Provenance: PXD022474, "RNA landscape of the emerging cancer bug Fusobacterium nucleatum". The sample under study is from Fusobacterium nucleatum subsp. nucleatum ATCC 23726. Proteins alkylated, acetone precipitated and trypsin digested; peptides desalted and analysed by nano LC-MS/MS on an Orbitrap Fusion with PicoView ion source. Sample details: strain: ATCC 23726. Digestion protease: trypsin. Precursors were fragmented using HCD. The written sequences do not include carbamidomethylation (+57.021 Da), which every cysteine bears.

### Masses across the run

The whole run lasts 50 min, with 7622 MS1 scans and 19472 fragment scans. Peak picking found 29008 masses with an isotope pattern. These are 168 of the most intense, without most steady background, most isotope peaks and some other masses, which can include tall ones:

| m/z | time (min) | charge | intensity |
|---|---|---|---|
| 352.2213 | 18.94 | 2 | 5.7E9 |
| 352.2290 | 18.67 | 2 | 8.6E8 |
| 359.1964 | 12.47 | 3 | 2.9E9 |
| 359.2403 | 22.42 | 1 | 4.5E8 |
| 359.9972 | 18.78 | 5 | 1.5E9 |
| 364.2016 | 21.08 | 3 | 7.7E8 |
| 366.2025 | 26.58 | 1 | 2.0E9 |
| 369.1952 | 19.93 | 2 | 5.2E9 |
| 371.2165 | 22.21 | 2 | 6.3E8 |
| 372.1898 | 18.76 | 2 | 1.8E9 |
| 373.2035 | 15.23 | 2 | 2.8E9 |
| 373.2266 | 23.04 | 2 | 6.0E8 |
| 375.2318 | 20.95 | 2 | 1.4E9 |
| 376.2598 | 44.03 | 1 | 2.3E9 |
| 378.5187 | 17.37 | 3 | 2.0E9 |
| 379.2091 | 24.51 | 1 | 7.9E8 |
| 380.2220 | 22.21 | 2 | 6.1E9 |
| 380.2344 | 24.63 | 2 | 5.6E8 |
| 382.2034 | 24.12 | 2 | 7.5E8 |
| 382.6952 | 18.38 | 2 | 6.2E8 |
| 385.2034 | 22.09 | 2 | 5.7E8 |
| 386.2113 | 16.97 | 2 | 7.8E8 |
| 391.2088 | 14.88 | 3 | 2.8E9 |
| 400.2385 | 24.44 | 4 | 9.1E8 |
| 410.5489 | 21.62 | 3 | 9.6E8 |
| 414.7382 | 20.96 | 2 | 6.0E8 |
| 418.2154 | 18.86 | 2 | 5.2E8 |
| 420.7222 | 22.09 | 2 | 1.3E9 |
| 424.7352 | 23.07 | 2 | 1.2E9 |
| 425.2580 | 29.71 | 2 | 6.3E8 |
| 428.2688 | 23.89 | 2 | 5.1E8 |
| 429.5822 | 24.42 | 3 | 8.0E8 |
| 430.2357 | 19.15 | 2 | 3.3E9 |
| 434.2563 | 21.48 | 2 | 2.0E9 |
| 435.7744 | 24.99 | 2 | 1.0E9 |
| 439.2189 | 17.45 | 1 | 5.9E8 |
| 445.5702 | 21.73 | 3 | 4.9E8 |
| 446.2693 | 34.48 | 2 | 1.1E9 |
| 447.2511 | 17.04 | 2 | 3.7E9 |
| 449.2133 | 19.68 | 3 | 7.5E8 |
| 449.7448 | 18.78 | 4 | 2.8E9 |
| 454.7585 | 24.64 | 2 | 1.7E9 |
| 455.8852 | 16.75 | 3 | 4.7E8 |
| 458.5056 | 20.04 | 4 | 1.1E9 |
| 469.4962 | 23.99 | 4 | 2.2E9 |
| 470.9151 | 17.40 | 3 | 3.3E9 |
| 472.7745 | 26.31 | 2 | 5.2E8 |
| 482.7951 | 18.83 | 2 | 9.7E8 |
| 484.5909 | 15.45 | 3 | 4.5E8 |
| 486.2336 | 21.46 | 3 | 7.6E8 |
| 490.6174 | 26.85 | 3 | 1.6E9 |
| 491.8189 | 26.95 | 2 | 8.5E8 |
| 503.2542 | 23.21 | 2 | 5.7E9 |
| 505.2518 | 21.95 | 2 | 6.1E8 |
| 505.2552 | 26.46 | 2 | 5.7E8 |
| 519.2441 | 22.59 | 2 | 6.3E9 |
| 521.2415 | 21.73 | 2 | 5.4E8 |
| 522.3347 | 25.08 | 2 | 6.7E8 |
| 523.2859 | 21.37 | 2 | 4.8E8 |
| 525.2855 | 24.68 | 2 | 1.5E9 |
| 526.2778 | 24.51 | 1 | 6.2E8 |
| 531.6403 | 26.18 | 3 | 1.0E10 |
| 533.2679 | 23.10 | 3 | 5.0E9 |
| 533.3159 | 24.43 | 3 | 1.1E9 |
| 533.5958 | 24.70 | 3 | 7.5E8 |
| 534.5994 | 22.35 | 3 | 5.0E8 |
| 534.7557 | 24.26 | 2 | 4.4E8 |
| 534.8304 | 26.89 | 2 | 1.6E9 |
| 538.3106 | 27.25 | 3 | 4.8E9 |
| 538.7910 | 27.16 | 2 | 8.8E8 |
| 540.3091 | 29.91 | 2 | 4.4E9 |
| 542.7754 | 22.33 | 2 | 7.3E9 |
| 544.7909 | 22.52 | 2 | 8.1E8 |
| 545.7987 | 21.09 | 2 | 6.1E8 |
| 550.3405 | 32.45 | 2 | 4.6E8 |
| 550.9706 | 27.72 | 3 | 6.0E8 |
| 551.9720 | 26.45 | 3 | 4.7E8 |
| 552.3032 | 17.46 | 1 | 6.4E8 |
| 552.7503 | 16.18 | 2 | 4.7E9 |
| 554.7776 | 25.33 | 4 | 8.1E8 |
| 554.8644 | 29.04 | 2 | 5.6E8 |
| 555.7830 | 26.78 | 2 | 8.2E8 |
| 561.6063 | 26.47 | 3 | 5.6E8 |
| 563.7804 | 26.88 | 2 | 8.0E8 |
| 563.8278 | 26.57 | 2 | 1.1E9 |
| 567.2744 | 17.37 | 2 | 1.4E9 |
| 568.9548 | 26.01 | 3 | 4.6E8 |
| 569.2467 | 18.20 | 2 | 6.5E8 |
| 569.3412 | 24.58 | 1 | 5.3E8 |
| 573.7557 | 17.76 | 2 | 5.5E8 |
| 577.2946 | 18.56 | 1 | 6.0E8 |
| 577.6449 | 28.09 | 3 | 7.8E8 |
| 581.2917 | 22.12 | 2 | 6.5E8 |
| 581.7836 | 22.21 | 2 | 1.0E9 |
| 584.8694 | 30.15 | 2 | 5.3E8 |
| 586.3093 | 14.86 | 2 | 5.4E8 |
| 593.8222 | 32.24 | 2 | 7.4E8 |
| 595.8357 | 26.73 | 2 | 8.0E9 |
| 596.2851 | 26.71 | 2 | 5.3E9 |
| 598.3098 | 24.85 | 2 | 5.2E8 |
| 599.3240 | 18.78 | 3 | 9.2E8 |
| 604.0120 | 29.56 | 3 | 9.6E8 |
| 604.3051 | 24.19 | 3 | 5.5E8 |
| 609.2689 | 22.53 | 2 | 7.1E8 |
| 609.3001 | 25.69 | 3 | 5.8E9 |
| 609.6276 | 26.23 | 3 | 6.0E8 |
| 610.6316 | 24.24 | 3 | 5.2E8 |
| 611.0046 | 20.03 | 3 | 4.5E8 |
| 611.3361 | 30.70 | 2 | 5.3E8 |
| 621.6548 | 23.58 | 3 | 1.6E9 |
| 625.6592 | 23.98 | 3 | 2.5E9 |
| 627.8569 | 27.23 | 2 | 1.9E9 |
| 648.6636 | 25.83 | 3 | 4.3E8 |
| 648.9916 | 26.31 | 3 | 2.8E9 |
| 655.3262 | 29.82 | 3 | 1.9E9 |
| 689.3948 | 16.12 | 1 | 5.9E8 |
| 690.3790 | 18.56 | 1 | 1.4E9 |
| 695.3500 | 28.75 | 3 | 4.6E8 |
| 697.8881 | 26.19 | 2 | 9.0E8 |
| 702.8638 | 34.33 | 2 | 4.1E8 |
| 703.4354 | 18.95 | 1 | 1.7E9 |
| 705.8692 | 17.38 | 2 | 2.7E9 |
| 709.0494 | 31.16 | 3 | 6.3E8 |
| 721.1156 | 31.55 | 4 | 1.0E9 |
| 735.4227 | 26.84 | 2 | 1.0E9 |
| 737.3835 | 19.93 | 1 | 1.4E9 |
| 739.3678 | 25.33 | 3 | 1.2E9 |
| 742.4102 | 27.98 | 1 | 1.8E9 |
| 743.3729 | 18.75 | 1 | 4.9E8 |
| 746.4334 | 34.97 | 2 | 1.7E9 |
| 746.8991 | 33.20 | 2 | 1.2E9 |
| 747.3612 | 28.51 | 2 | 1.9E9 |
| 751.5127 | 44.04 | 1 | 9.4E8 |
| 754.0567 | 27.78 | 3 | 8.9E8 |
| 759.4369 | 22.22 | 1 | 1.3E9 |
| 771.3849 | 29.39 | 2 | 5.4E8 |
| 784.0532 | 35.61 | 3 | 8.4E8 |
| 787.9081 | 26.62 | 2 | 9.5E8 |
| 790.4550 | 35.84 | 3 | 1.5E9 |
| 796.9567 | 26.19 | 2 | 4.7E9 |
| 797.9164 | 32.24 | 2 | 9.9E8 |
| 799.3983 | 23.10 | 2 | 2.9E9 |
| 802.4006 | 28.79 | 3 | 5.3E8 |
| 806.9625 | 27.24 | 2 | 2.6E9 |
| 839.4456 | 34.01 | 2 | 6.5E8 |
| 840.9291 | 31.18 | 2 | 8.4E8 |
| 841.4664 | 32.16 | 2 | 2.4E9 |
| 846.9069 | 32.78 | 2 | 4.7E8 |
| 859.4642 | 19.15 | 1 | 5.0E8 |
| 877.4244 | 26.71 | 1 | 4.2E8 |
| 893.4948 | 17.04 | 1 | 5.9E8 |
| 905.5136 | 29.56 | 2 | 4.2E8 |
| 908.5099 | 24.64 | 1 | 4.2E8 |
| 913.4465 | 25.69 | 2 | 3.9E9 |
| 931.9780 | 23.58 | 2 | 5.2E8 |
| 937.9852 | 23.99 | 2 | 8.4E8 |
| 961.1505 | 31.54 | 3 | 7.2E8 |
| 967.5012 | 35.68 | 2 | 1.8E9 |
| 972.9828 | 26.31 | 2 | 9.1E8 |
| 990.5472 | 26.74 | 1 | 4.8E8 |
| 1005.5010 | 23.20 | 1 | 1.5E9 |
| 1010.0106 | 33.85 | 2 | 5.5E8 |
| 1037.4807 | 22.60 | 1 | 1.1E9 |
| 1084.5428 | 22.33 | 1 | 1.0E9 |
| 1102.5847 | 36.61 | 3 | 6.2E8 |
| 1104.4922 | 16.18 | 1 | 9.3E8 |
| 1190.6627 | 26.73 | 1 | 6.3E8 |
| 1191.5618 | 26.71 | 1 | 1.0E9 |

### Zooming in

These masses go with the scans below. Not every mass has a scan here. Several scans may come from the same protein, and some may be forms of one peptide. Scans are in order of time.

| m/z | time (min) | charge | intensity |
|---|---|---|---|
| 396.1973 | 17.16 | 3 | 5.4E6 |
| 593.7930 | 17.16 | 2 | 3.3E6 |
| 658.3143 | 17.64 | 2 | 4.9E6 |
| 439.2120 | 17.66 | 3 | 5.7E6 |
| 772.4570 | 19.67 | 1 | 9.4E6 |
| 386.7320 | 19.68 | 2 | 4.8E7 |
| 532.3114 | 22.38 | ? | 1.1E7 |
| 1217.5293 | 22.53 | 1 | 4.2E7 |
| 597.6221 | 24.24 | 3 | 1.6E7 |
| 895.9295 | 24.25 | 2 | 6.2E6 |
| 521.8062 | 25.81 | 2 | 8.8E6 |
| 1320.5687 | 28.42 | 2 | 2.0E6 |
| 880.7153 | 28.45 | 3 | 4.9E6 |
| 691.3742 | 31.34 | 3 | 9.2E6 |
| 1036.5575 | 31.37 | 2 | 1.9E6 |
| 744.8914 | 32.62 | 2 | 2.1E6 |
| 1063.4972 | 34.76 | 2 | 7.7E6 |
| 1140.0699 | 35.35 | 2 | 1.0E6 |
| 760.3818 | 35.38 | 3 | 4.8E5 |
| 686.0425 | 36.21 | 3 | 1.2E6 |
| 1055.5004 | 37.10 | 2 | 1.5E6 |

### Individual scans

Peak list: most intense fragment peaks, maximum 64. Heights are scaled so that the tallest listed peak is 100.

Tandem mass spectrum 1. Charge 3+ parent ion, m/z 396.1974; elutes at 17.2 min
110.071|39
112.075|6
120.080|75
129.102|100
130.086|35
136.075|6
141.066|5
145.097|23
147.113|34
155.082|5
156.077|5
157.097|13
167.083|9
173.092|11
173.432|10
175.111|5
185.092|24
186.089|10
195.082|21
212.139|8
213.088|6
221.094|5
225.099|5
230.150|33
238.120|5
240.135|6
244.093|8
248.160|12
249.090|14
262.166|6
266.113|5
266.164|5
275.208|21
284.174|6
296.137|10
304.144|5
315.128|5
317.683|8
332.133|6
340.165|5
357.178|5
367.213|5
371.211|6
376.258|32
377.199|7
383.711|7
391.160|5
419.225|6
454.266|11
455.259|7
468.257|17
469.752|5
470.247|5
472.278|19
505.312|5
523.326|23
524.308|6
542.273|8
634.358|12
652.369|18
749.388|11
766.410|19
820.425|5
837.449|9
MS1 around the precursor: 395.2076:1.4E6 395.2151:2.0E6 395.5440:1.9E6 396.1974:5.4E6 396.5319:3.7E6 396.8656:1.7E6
Rank 1: M(ox)TTANEFTKK (prob. 99%)
Protein: phosphoenolpyruvate--glycerone phosphotransferase (dhaK, D5RCT7)
Peak assignments: imm F (120.080), y1-18 (129.102), y1-17 (130.086), int(TA-28) (145.097), y1 (147.113), int(TA-18) (155.082), int(TA) (173.092), b2-64 (185.092), int(AN) (186.089), int(TK-18) (212.139), a2 (221.094), int(TK) (230.150), int(NE) (244.093), b2 (249.090), y4(2+) (262.166), y2 (275.208), int(ANE) (315.128), y5-18(2+) (317.683), b3-18 (332.133), b4-64 (357.178), y3 (376.258), y6(2+) (383.711), int(NEF) (391.160), y7(2+) (419.225), y8(2+) (469.752), y4-18 (505.312), y4 (523.326), y5-18 (634.358), y5 (652.369), y6-17 (749.388), y6 (766.410), y7-17 (820.425), y7 (837.449)

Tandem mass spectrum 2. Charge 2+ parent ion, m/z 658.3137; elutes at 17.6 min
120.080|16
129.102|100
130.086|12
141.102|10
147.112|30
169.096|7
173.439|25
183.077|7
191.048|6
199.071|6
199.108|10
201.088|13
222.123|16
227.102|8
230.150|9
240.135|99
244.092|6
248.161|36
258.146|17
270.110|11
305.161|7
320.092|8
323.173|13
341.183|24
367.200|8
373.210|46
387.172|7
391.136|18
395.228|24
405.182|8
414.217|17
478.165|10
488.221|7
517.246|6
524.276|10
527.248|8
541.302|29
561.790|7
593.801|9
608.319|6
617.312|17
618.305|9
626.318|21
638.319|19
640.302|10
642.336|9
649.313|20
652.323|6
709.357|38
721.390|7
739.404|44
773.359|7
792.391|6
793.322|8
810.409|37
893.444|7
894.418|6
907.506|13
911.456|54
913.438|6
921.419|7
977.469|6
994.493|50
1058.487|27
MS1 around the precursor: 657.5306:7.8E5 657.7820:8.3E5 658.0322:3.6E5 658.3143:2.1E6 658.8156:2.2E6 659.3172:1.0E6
Rank 1: EKM(ox)TTANEFTK (prob. 99%)
Protein: phosphoenolpyruvate--glycerone phosphotransferase (dhaK, D5RCT7)
Peak assignments: imm F (120.080), y1-18 (129.102), y1-17 (130.086), y1 (147.112), a2 (230.150), b2-18 (240.135), y2 (248.161), b2 (258.146), b3-64 (341.183), b3-18 (387.172), y3 (395.228), b3 (405.182), b4-18 (488.221), y4 (524.276), y10(2+) (593.801), prec-64(2+) (626.318), y5 (638.319), prec-18(2+) (649.313), y6 (709.357), y7-18 (792.391), y7 (810.409), y8-18 (893.444), y8-17 (894.418), y8 (911.456), y9-64 (994.493), y9 (1058.487)

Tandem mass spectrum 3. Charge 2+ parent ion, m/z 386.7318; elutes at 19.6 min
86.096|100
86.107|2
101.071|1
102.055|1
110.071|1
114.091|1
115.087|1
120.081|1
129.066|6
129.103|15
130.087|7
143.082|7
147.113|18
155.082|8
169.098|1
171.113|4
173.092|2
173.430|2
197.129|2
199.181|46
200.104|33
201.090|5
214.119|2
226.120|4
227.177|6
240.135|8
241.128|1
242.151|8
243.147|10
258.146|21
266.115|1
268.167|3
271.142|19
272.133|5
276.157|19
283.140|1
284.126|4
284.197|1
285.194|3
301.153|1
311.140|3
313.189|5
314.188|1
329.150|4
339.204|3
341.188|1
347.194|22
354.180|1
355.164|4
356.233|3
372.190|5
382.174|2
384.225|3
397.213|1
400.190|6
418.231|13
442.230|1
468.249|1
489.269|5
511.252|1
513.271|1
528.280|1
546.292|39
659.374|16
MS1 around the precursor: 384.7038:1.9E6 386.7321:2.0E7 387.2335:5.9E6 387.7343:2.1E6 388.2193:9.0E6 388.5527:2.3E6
Rank 1: ILGAAAEK (prob. 99%)
Protein: phosphoenolpyruvate--glycerone phosphotransferase (dhaK, D5RCT7)
Peak assignments: imm L/I (86.096), int(GA-28) (101.071), imm E (102.055), int(AA-28) (115.087), int(GA) (129.066), y1-18 (129.103), y1-17 (130.087), int(AA) (143.082), y1 (147.113), int(LG) (171.113), a2 (199.181), int(GAA) (200.104), int(AAA) (214.119), b2 (227.177), int(LGA) (242.151), y2-18 (258.146), int(GAAA) (271.142), y2 (276.157), b3 (284.197), int(LGAA) (313.189), y3 (347.194), y4 (418.231), y5 (489.269), y6-18 (528.280), y6 (546.292), y7 (659.374)

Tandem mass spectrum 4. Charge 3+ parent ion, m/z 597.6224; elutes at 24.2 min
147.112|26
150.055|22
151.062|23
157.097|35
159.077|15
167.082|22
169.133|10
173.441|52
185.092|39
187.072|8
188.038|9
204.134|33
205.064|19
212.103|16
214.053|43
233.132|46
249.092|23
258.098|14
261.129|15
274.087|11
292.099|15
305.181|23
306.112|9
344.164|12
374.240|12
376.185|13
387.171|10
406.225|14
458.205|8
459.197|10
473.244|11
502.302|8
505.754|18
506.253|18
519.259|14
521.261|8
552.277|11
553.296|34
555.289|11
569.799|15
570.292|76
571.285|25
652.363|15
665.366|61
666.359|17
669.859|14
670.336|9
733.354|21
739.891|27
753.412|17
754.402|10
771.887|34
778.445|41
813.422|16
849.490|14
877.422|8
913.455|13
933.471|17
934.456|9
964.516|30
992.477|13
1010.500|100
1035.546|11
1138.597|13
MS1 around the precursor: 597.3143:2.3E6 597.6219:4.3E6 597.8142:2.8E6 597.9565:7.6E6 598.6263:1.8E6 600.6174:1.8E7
Rank 1: TM(ox)GM(ox)SLKPCTVFTTGK (prob. 99%)
Protein: phosphoenolpyruvate--glycerone phosphotransferase (dhaK, D5RCT7)
Peak assignments: y1 (147.112), b2-64 (185.092), y2 (204.134), b2 (249.092), y3 (305.181), b3 (306.112), y4 (406.225), int(PCTV) (458.205), y9(2+) (505.754), y9(2+) M+1 (506.253), y5 (553.296), y10(2+) (569.799), y6 (652.363), y12(2+) (669.859), y14-64(2+) (739.891), y7 (753.412), y14(2+) (771.887), y8 (913.455), y9-18 (992.477), y9 (1010.500), y10 (1138.597)
Apparently also in the isolation window: GTANAIYQNIK/2 at m/z 596.82, with b2 (159.077), y3 (374.240), y4 (502.302), y5 (665.366), y6 (778.445)

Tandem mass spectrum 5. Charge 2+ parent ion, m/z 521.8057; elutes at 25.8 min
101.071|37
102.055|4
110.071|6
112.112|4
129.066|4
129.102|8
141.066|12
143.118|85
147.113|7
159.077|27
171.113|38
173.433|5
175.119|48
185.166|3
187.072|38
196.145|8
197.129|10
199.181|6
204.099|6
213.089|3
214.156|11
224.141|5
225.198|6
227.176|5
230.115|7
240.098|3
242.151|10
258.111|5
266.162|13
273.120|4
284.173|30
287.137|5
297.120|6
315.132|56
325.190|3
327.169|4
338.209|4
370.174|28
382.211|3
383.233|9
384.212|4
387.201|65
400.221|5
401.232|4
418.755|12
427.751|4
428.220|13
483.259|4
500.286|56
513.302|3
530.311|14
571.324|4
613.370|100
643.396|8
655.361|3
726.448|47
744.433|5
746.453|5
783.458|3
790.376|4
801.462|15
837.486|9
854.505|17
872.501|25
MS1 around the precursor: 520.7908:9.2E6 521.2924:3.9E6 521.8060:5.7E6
Rank 1: GIAGTIFVHK (prob. 99%)
Protein: phosphoenolpyruvate--glycerone phosphotransferase (dhaK, D5RCT7)
Peak assignments: imm H (110.071), y1-18 (129.102), a2 (143.118), y1 (147.113), b2 (171.113), a3 (214.156), b3-18 (224.141), int(AGT) (230.115), b3 (242.151), y2-18 (266.162), y2 (284.173), b5-18 (382.211), y3 (383.233), b5 (400.221), y7(2+) (401.232), y8-18(2+) (427.751), b6 (513.302), y4 (530.311), y5 (643.396), y6 (744.433), y7-18 (783.458), y7 (801.462), y8-18 (854.505), y8 (872.501)
Apparently also in the isolation window: GEQIIIPDR/2 at m/z 520.79, with y1 (175.119), b2 (187.072), b3 (315.132), y3 (387.201), y4 (500.286), y5 (613.370), y6 (726.448)

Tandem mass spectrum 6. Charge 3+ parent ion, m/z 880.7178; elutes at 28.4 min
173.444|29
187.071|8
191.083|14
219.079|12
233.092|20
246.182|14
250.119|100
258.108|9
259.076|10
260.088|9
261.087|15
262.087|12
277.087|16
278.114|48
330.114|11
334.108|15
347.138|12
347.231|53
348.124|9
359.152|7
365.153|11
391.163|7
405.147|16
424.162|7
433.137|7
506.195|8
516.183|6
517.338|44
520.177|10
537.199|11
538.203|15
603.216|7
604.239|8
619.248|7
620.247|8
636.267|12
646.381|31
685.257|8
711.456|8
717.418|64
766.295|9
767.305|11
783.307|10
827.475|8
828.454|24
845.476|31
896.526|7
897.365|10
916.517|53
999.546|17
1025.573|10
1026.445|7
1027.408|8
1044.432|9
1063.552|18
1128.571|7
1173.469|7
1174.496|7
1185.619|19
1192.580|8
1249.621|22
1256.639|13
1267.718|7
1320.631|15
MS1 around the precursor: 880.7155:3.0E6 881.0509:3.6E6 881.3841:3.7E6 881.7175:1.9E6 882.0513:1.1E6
Rank 1: NYSGDVM(ox)NFEM(ox)AGEMSQAEGITVK (prob. 99%)
Protein: a variant or close relative of phosphoenolpyruvate--glycerone phosphotransferase (dhaK, D5RCT7)
Peak assignments: int(GE) (187.071), int(M(ox)A) (219.079), y2 (246.182), a2 (250.119), int(AGE) (258.108), int(EM(ox)-18) (259.076), int(SGD) (260.088), b2-17 (261.087), int(M(ox)N) (262.087), int(EM(ox)) (277.087), b2 (278.114), b3-18 (347.138), y3 (347.231), b3-17 (348.124), b3 (365.153), int(NFE) (391.163), b4-17 (405.147), y5 (517.338), b5-17 (520.177), b5 (537.199), int(M(ox)NFE) (538.203), b6-17 (619.248), b6 (636.267), y6 (646.381), y7 (717.418), b7 (783.307), y8-18 (827.475), y8-17 (828.454), y8 (845.476), b9-17 (1027.408), b9 (1044.432), y10 (1063.552), b10 (1173.469), y11 (1192.580), y12 (1249.621), y13 (1320.631)

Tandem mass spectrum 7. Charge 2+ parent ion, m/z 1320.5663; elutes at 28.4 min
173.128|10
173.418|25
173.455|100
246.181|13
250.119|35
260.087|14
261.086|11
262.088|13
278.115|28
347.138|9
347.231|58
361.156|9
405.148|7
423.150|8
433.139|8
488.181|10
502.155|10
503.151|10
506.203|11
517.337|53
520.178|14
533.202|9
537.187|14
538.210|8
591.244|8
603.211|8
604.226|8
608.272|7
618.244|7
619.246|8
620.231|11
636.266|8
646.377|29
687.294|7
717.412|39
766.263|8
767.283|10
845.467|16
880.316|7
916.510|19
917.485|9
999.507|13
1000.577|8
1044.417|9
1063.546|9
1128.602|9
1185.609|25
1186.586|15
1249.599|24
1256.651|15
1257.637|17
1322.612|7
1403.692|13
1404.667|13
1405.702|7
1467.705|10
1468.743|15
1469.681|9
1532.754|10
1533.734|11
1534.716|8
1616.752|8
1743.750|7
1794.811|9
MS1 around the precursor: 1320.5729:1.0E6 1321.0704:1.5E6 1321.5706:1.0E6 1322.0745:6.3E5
Same neutral mass as scan 6, at another charge and at about the same time. Recurring here: that scan's y2, y3, y5, y6, y7, y8, y10 and y12.
Rank 1: NYSGDVM(ox)NFEM(ox)AGEMSQAEGITVK (prob. 99%)
Protein: a variant or close relative of phosphoenolpyruvate--glycerone phosphotransferase (dhaK, D5RCT7)
Peak assignments: y2 (246.181), a2 (250.119), int(SGD) (260.087), b2-17 (261.086), int(M(ox)N) (262.088), b2 (278.115), b3-18 (347.138), y3 (347.231), int(VM(ox)N) (361.156), b4-17 (405.148), int(YSGD) (423.150), y5 (517.337), b5-17 (520.178), b5 (537.187), a6 (608.272), b6-18 (618.244), b6-17 (619.246), b6 (636.266), y6 (646.377), y7 (717.412), b7-17 (766.263), y8 (845.467), b8-17 (880.316), b9 (1044.417), y10 (1063.546), y12 (1249.599), y14-64 (1403.692), y14 (1467.705)

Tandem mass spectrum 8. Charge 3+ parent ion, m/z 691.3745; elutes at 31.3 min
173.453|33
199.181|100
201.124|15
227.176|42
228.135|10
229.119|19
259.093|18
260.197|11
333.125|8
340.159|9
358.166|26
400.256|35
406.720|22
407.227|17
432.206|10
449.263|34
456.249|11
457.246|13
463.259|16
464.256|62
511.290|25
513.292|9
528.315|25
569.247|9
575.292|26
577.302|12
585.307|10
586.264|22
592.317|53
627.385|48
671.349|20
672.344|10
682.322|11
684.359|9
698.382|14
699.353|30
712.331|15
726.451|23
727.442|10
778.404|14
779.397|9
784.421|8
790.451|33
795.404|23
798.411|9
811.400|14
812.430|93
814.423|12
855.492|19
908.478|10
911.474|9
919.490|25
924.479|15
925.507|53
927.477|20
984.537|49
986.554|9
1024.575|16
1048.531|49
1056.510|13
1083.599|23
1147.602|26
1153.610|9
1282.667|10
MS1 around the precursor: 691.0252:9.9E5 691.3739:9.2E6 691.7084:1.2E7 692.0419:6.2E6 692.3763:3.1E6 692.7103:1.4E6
Rank 1: LINDKNNIVEEVVQGM(ox)IK (prob. 99%)
Protein: phosphoenolpyruvate--glycerone phosphotransferase (dhaK, D5RCT7)
Peak assignments: a2 (199.181), int(VE-28) (201.124), b2 (227.176), int(IN) (228.135), int(VE) (229.119), int(EE) (259.093), y2 (260.197), int(QGM(ox)) (333.125), y4-64 (400.256), b7(2+) (406.720), y3 (407.227), b4 (456.249), b8(2+) (463.259), y4 (464.256), y5-64 (528.315), y5-17 (575.292), y5 (592.317), y6-64 (627.385), b6 (698.382), y7-64 (726.451), y7 (790.451), b7-17 (795.404), b7 (812.430), y8-64 (855.492), b8-17 (908.478), y8 (919.490), b8 (925.507), y9-64 (984.537), b9 (1024.575), y9 (1048.531), y10-64 (1083.599), y10 (1147.602), b10 (1153.610), b11 (1282.667)

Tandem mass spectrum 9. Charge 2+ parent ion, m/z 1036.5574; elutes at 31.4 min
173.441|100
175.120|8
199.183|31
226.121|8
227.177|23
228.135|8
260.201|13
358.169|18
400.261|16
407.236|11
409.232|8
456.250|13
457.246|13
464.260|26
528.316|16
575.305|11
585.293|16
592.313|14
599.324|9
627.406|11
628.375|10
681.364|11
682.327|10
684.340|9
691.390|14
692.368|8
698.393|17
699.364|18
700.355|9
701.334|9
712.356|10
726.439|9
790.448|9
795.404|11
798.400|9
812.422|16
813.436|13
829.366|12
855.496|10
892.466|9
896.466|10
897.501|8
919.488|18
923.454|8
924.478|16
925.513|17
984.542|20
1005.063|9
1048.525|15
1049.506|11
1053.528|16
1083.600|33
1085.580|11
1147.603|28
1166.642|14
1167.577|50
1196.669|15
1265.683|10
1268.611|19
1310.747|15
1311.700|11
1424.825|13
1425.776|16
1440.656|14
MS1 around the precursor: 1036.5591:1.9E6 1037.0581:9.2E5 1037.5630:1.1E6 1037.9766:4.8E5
The same neutral mass as scan 8, at another charge and at about the same time. Shared peaks include that scan's y2, y3, y4, y5, y7, y8, y9 and y10.
Rank 1: LINDKNNIVEEVVQGM(ox)IK (prob. 99%)
Protein: phosphoenolpyruvate--glycerone phosphotransferase (dhaK, D5RCT7)
Peak assignments: a2 (199.183), b2 (227.177), y2 (260.201), y4-64 (400.261), y3 (407.236), b4 (456.250), y4 (464.260), y5-64 (528.316), y5 (592.313), b6-17 (681.364), y6 (691.390), b6 (698.393), y7 (790.448), b7-17 (795.404), b7 (812.422), y8-64 (855.496), y8 (919.488), b8 (925.513), y9-64 (984.542), y9 (1048.525), y10 (1147.603), y12-64 (1310.747)

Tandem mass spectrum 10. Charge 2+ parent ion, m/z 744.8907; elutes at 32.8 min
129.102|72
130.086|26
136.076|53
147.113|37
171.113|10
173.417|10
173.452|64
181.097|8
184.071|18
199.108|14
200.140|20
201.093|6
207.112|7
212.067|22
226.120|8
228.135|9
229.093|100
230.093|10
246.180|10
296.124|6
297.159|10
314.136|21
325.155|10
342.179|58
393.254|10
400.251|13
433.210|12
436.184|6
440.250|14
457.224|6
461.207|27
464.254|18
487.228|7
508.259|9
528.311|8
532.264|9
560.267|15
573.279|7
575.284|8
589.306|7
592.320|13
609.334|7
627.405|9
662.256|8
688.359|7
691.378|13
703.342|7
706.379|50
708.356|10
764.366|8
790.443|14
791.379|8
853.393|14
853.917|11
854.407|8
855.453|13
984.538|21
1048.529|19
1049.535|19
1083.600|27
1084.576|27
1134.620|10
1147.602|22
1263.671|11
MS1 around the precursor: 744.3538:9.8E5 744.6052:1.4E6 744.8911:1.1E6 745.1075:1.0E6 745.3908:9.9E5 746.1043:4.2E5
Relative to scan 9, this peptide measures about 583.33 Da lighter. Recurring here: scan 9's y4, y5, y6, y7, y9 and y10. Shifted by that mass: that scan's b7 to 229.093 (b2 here), b8 to 342.179 (b3 here).
Rank 1: NNIVEEVVQGM(ox)IK (prob. 99%)
Protein: phosphoenolpyruvate--glycerone phosphotransferase (dhaK, D5RCT7)
Peak assignments: y1-18 (129.102), y1-17 (130.086), y1 (147.113), b2-17 (212.067), b2 (229.093), b3-17 (325.155), b3 (342.179), y4 (464.254), y5-64 (528.311), y5-17 (575.284), y5 (592.320), y6 (691.378), y7 (790.443), y9-64 (984.538), y9 (1048.529), y9 M+1 (1049.535), y10-64 (1083.600), y10 (1147.602)

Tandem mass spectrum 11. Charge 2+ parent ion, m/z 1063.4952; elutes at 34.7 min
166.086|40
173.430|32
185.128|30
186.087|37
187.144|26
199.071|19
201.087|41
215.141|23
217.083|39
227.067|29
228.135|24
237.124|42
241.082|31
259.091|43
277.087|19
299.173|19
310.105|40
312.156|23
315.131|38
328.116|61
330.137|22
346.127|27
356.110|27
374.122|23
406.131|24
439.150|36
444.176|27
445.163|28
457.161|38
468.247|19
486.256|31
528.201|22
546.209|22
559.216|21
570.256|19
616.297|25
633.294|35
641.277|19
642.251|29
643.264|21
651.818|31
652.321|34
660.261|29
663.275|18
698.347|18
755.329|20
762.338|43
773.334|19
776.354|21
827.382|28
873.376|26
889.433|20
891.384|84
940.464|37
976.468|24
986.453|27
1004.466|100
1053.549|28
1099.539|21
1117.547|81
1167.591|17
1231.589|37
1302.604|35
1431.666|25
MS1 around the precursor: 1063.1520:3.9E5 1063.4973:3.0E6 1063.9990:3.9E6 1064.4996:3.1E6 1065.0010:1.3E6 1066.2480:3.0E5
Rank 1: LDKEM(ox)EELLNAEEDTIAF (prob. 99%)
Protein: phosphoenolpyruvate--glycerone phosphotransferase (dhaK, D5RCT7)
Peak assignments: y1 (166.086), y2 (237.124), int(LNA) (299.173), int(NAE) (315.131), int(EDT-18) (328.116), int(EDT) (346.127), int(EED-18) (356.110), int(EED) (374.122), int(EM(ox)E) (406.131), int(NAEE) (444.176), b4-18 (468.247), b4 (486.256), b10(2+) (616.297), b5 (633.294), b11(2+) (651.818), b11(2+) M+1 (652.321), b6 (762.338), b7-64 (827.382), b7-18 (873.376), b7 (891.384), b8-64 (940.464), a8 (976.468), b8-18 (986.453), b8 (1004.466), b9-64 (1053.549), b9-18 (1099.539), b9 (1117.547), b10-64 (1167.591), b10 (1231.589), b12 (1431.666)

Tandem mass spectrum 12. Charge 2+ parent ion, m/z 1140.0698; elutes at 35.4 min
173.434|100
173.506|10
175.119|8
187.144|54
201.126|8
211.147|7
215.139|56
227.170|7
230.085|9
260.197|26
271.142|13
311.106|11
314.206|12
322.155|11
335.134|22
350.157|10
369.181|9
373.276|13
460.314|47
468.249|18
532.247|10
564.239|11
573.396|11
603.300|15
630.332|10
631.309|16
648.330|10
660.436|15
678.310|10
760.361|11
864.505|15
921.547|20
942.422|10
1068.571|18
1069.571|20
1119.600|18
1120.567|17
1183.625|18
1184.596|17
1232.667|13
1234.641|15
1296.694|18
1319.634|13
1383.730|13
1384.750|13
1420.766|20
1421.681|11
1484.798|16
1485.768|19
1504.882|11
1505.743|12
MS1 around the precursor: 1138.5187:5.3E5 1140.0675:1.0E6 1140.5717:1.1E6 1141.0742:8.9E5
Rank 1: TLVGNYM(ox)TSLDM(ox)GGFSISLLK (prob. 99%)
Protein: phosphoenolpyruvate--glycerone phosphotransferase (dhaK, D5RCT7)
Peak assignments: a2 (187.144), b2 (215.139), y2 (260.197), int(VGN) (271.142), int(YM(ox)) (311.106), b3 (314.206), int(GNY) (335.134), y3 (373.276), y4 (460.314), b5-17 (468.249), y5 (573.396), b6-18 (630.332), b6-17 (631.309), b6 (648.330), y6 (660.436), y8 (864.505), y9 (921.547), y10 (1068.571), y10 M+1 (1069.571), y11-64 (1119.600), y11 (1183.625), y12 (1296.694), y13 (1383.730), y14-64 (1420.766)

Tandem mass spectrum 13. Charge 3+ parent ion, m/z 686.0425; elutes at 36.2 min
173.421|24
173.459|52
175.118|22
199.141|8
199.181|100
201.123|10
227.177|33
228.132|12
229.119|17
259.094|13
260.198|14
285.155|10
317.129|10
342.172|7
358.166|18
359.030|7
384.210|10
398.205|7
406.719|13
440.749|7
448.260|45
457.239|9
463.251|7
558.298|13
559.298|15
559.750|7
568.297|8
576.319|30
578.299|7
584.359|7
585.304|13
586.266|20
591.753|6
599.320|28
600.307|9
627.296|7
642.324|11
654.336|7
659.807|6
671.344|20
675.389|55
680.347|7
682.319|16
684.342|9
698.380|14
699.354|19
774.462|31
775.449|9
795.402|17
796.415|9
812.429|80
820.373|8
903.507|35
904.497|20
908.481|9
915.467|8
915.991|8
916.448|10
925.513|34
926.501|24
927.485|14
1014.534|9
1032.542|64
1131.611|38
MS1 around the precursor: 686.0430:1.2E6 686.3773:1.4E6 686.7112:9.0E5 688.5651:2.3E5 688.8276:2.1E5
Compared with scan 9, this peptide measures about 15.99 Da lighter. Shared peaks include that scan's b2, b6, b7, b8 and y2. Shifted by that mass: scan 9's y4 to 448.260, y5 to 576.319, y6 to 675.389, y7 to 774.462, y8 to 903.507.
Rank 1: LINDKNNIVEEVVQGMIK (prob. 99%)
Protein: phosphoenolpyruvate--glycerone phosphotransferase (dhaK, D5RCT7)
Peak assignments: a2 (199.181), int(VE-28) (201.123), b2 (227.177), int(VE) (229.119), int(EE) (259.094), y2 (260.198), int(VQG) (285.155), int(QGM) (317.129), b7-17(2+) (398.205), b7(2+) (406.719), y4 (448.260), y5-17 (559.298), y5 (576.319), y6 (675.389), b6 (698.380), y7 (774.462), b7-17 (795.402), b14-17(2+) (796.415), b7 (812.429), y8 (903.507), b8-17 (908.481), b8 (925.513), y9-18 (1014.534), y9 (1032.542), y10 (1131.611)

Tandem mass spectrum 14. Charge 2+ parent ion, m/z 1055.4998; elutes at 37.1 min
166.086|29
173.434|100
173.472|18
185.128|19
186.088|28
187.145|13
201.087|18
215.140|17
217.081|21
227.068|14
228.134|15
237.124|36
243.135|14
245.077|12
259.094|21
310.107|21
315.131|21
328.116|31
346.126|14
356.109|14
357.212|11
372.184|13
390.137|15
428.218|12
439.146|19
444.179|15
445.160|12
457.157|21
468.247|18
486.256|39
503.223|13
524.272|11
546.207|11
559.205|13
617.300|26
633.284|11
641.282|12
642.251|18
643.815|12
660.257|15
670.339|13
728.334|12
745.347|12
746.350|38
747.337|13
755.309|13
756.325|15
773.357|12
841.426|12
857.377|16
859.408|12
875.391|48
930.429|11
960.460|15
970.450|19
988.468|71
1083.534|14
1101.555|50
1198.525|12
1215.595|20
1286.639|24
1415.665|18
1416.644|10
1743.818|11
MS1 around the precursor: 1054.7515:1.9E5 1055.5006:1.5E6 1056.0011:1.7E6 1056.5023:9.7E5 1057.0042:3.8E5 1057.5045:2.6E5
Relative to scan 11, this peptide measures about 15.99 Da lighter. Recurring here: that scan's b4, y1 and y2. Moved by the same mass: that scan's b5 to 617.300, b6 to 746.350, b7 to 875.391, b8 to 988.468, b9 to 1101.555.
Rank 1: LDKEMEELLNAEEDTIAF (prob. 99%)
Protein: phosphoenolpyruvate--glycerone phosphotransferase (dhaK, D5RCT7)
Peak assignments: y1 (166.086), y2 (237.124), int(NAE) (315.131), int(EDT-18) (328.116), int(EDT) (346.126), b3 (357.212), int(EME) (390.137), int(LNAE) (428.218), int(AEED) (445.160), b4-18 (468.247), b4 (486.256), b5 (617.300), b11(2+) (643.815), b6-18 (728.334), b6 (746.350), b7-18 (857.377), b7 (875.391), b8-18 (970.450), b8 (988.468), b9-18 (1083.534), b9 (1101.555), b10 (1215.595), b11 (1286.639), b12 (1415.665)

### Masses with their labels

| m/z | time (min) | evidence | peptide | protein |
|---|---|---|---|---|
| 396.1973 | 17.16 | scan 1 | M(ox)TTANEFTKK | dhaK |
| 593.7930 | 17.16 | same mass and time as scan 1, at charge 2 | M(ox)TTANEFTKK | dhaK |
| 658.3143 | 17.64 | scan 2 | EKM(ox)TTANEFTK | dhaK |
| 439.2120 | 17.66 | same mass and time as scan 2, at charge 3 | EKM(ox)TTANEFTK | dhaK |
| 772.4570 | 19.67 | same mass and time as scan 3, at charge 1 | ILGAAAEK | dhaK |
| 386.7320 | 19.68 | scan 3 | ILGAAAEK | dhaK |
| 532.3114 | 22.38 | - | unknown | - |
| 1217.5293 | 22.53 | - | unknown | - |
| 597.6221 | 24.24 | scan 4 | TM(ox)GM(ox)SLKPCTVFTTGK | dhaK |
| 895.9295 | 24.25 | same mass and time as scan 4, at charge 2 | TM(ox)GM(ox)SLKPCTVFTTGK | dhaK |
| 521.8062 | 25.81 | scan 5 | GIAGTIFVHK | dhaK |
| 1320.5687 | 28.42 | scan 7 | NYSGDVM(ox)NFEM(ox)AGEMSQAEGITVK | a variant or close relative of dhaK |
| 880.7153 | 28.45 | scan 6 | NYSGDVM(ox)NFEM(ox)AGEMSQAEGITVK | a variant or close relative of dhaK |
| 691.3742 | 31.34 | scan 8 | LINDKNNIVEEVVQGM(ox)IK | dhaK |
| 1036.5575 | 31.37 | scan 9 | LINDKNNIVEEVVQGM(ox)IK | dhaK |
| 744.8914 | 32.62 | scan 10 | NNIVEEVVQGM(ox)IK | dhaK |
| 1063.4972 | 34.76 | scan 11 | LDKEM(ox)EELLNAEEDTIAF | dhaK |
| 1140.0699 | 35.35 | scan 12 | TLVGNYM(ox)TSLDM(ox)GGFSISLLK | dhaK |
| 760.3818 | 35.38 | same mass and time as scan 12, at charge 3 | TLVGNYM(ox)TSLDM(ox)GGFSISLLK | dhaK |
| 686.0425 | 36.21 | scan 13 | LINDKNNIVEEVVQGMIK | dhaK |
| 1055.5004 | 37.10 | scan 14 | LDKEMEELLNAEEDTIAF | dhaK |

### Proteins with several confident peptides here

- Scans 1, 2, 3, 4, 5, 6, 7, 8, 9, 10, 11, 12, 13 and 14: 10 peptides of phosphoenolpyruvate--glycerone phosphotransferase (dhaK, D5RCT7) or of its close relatives.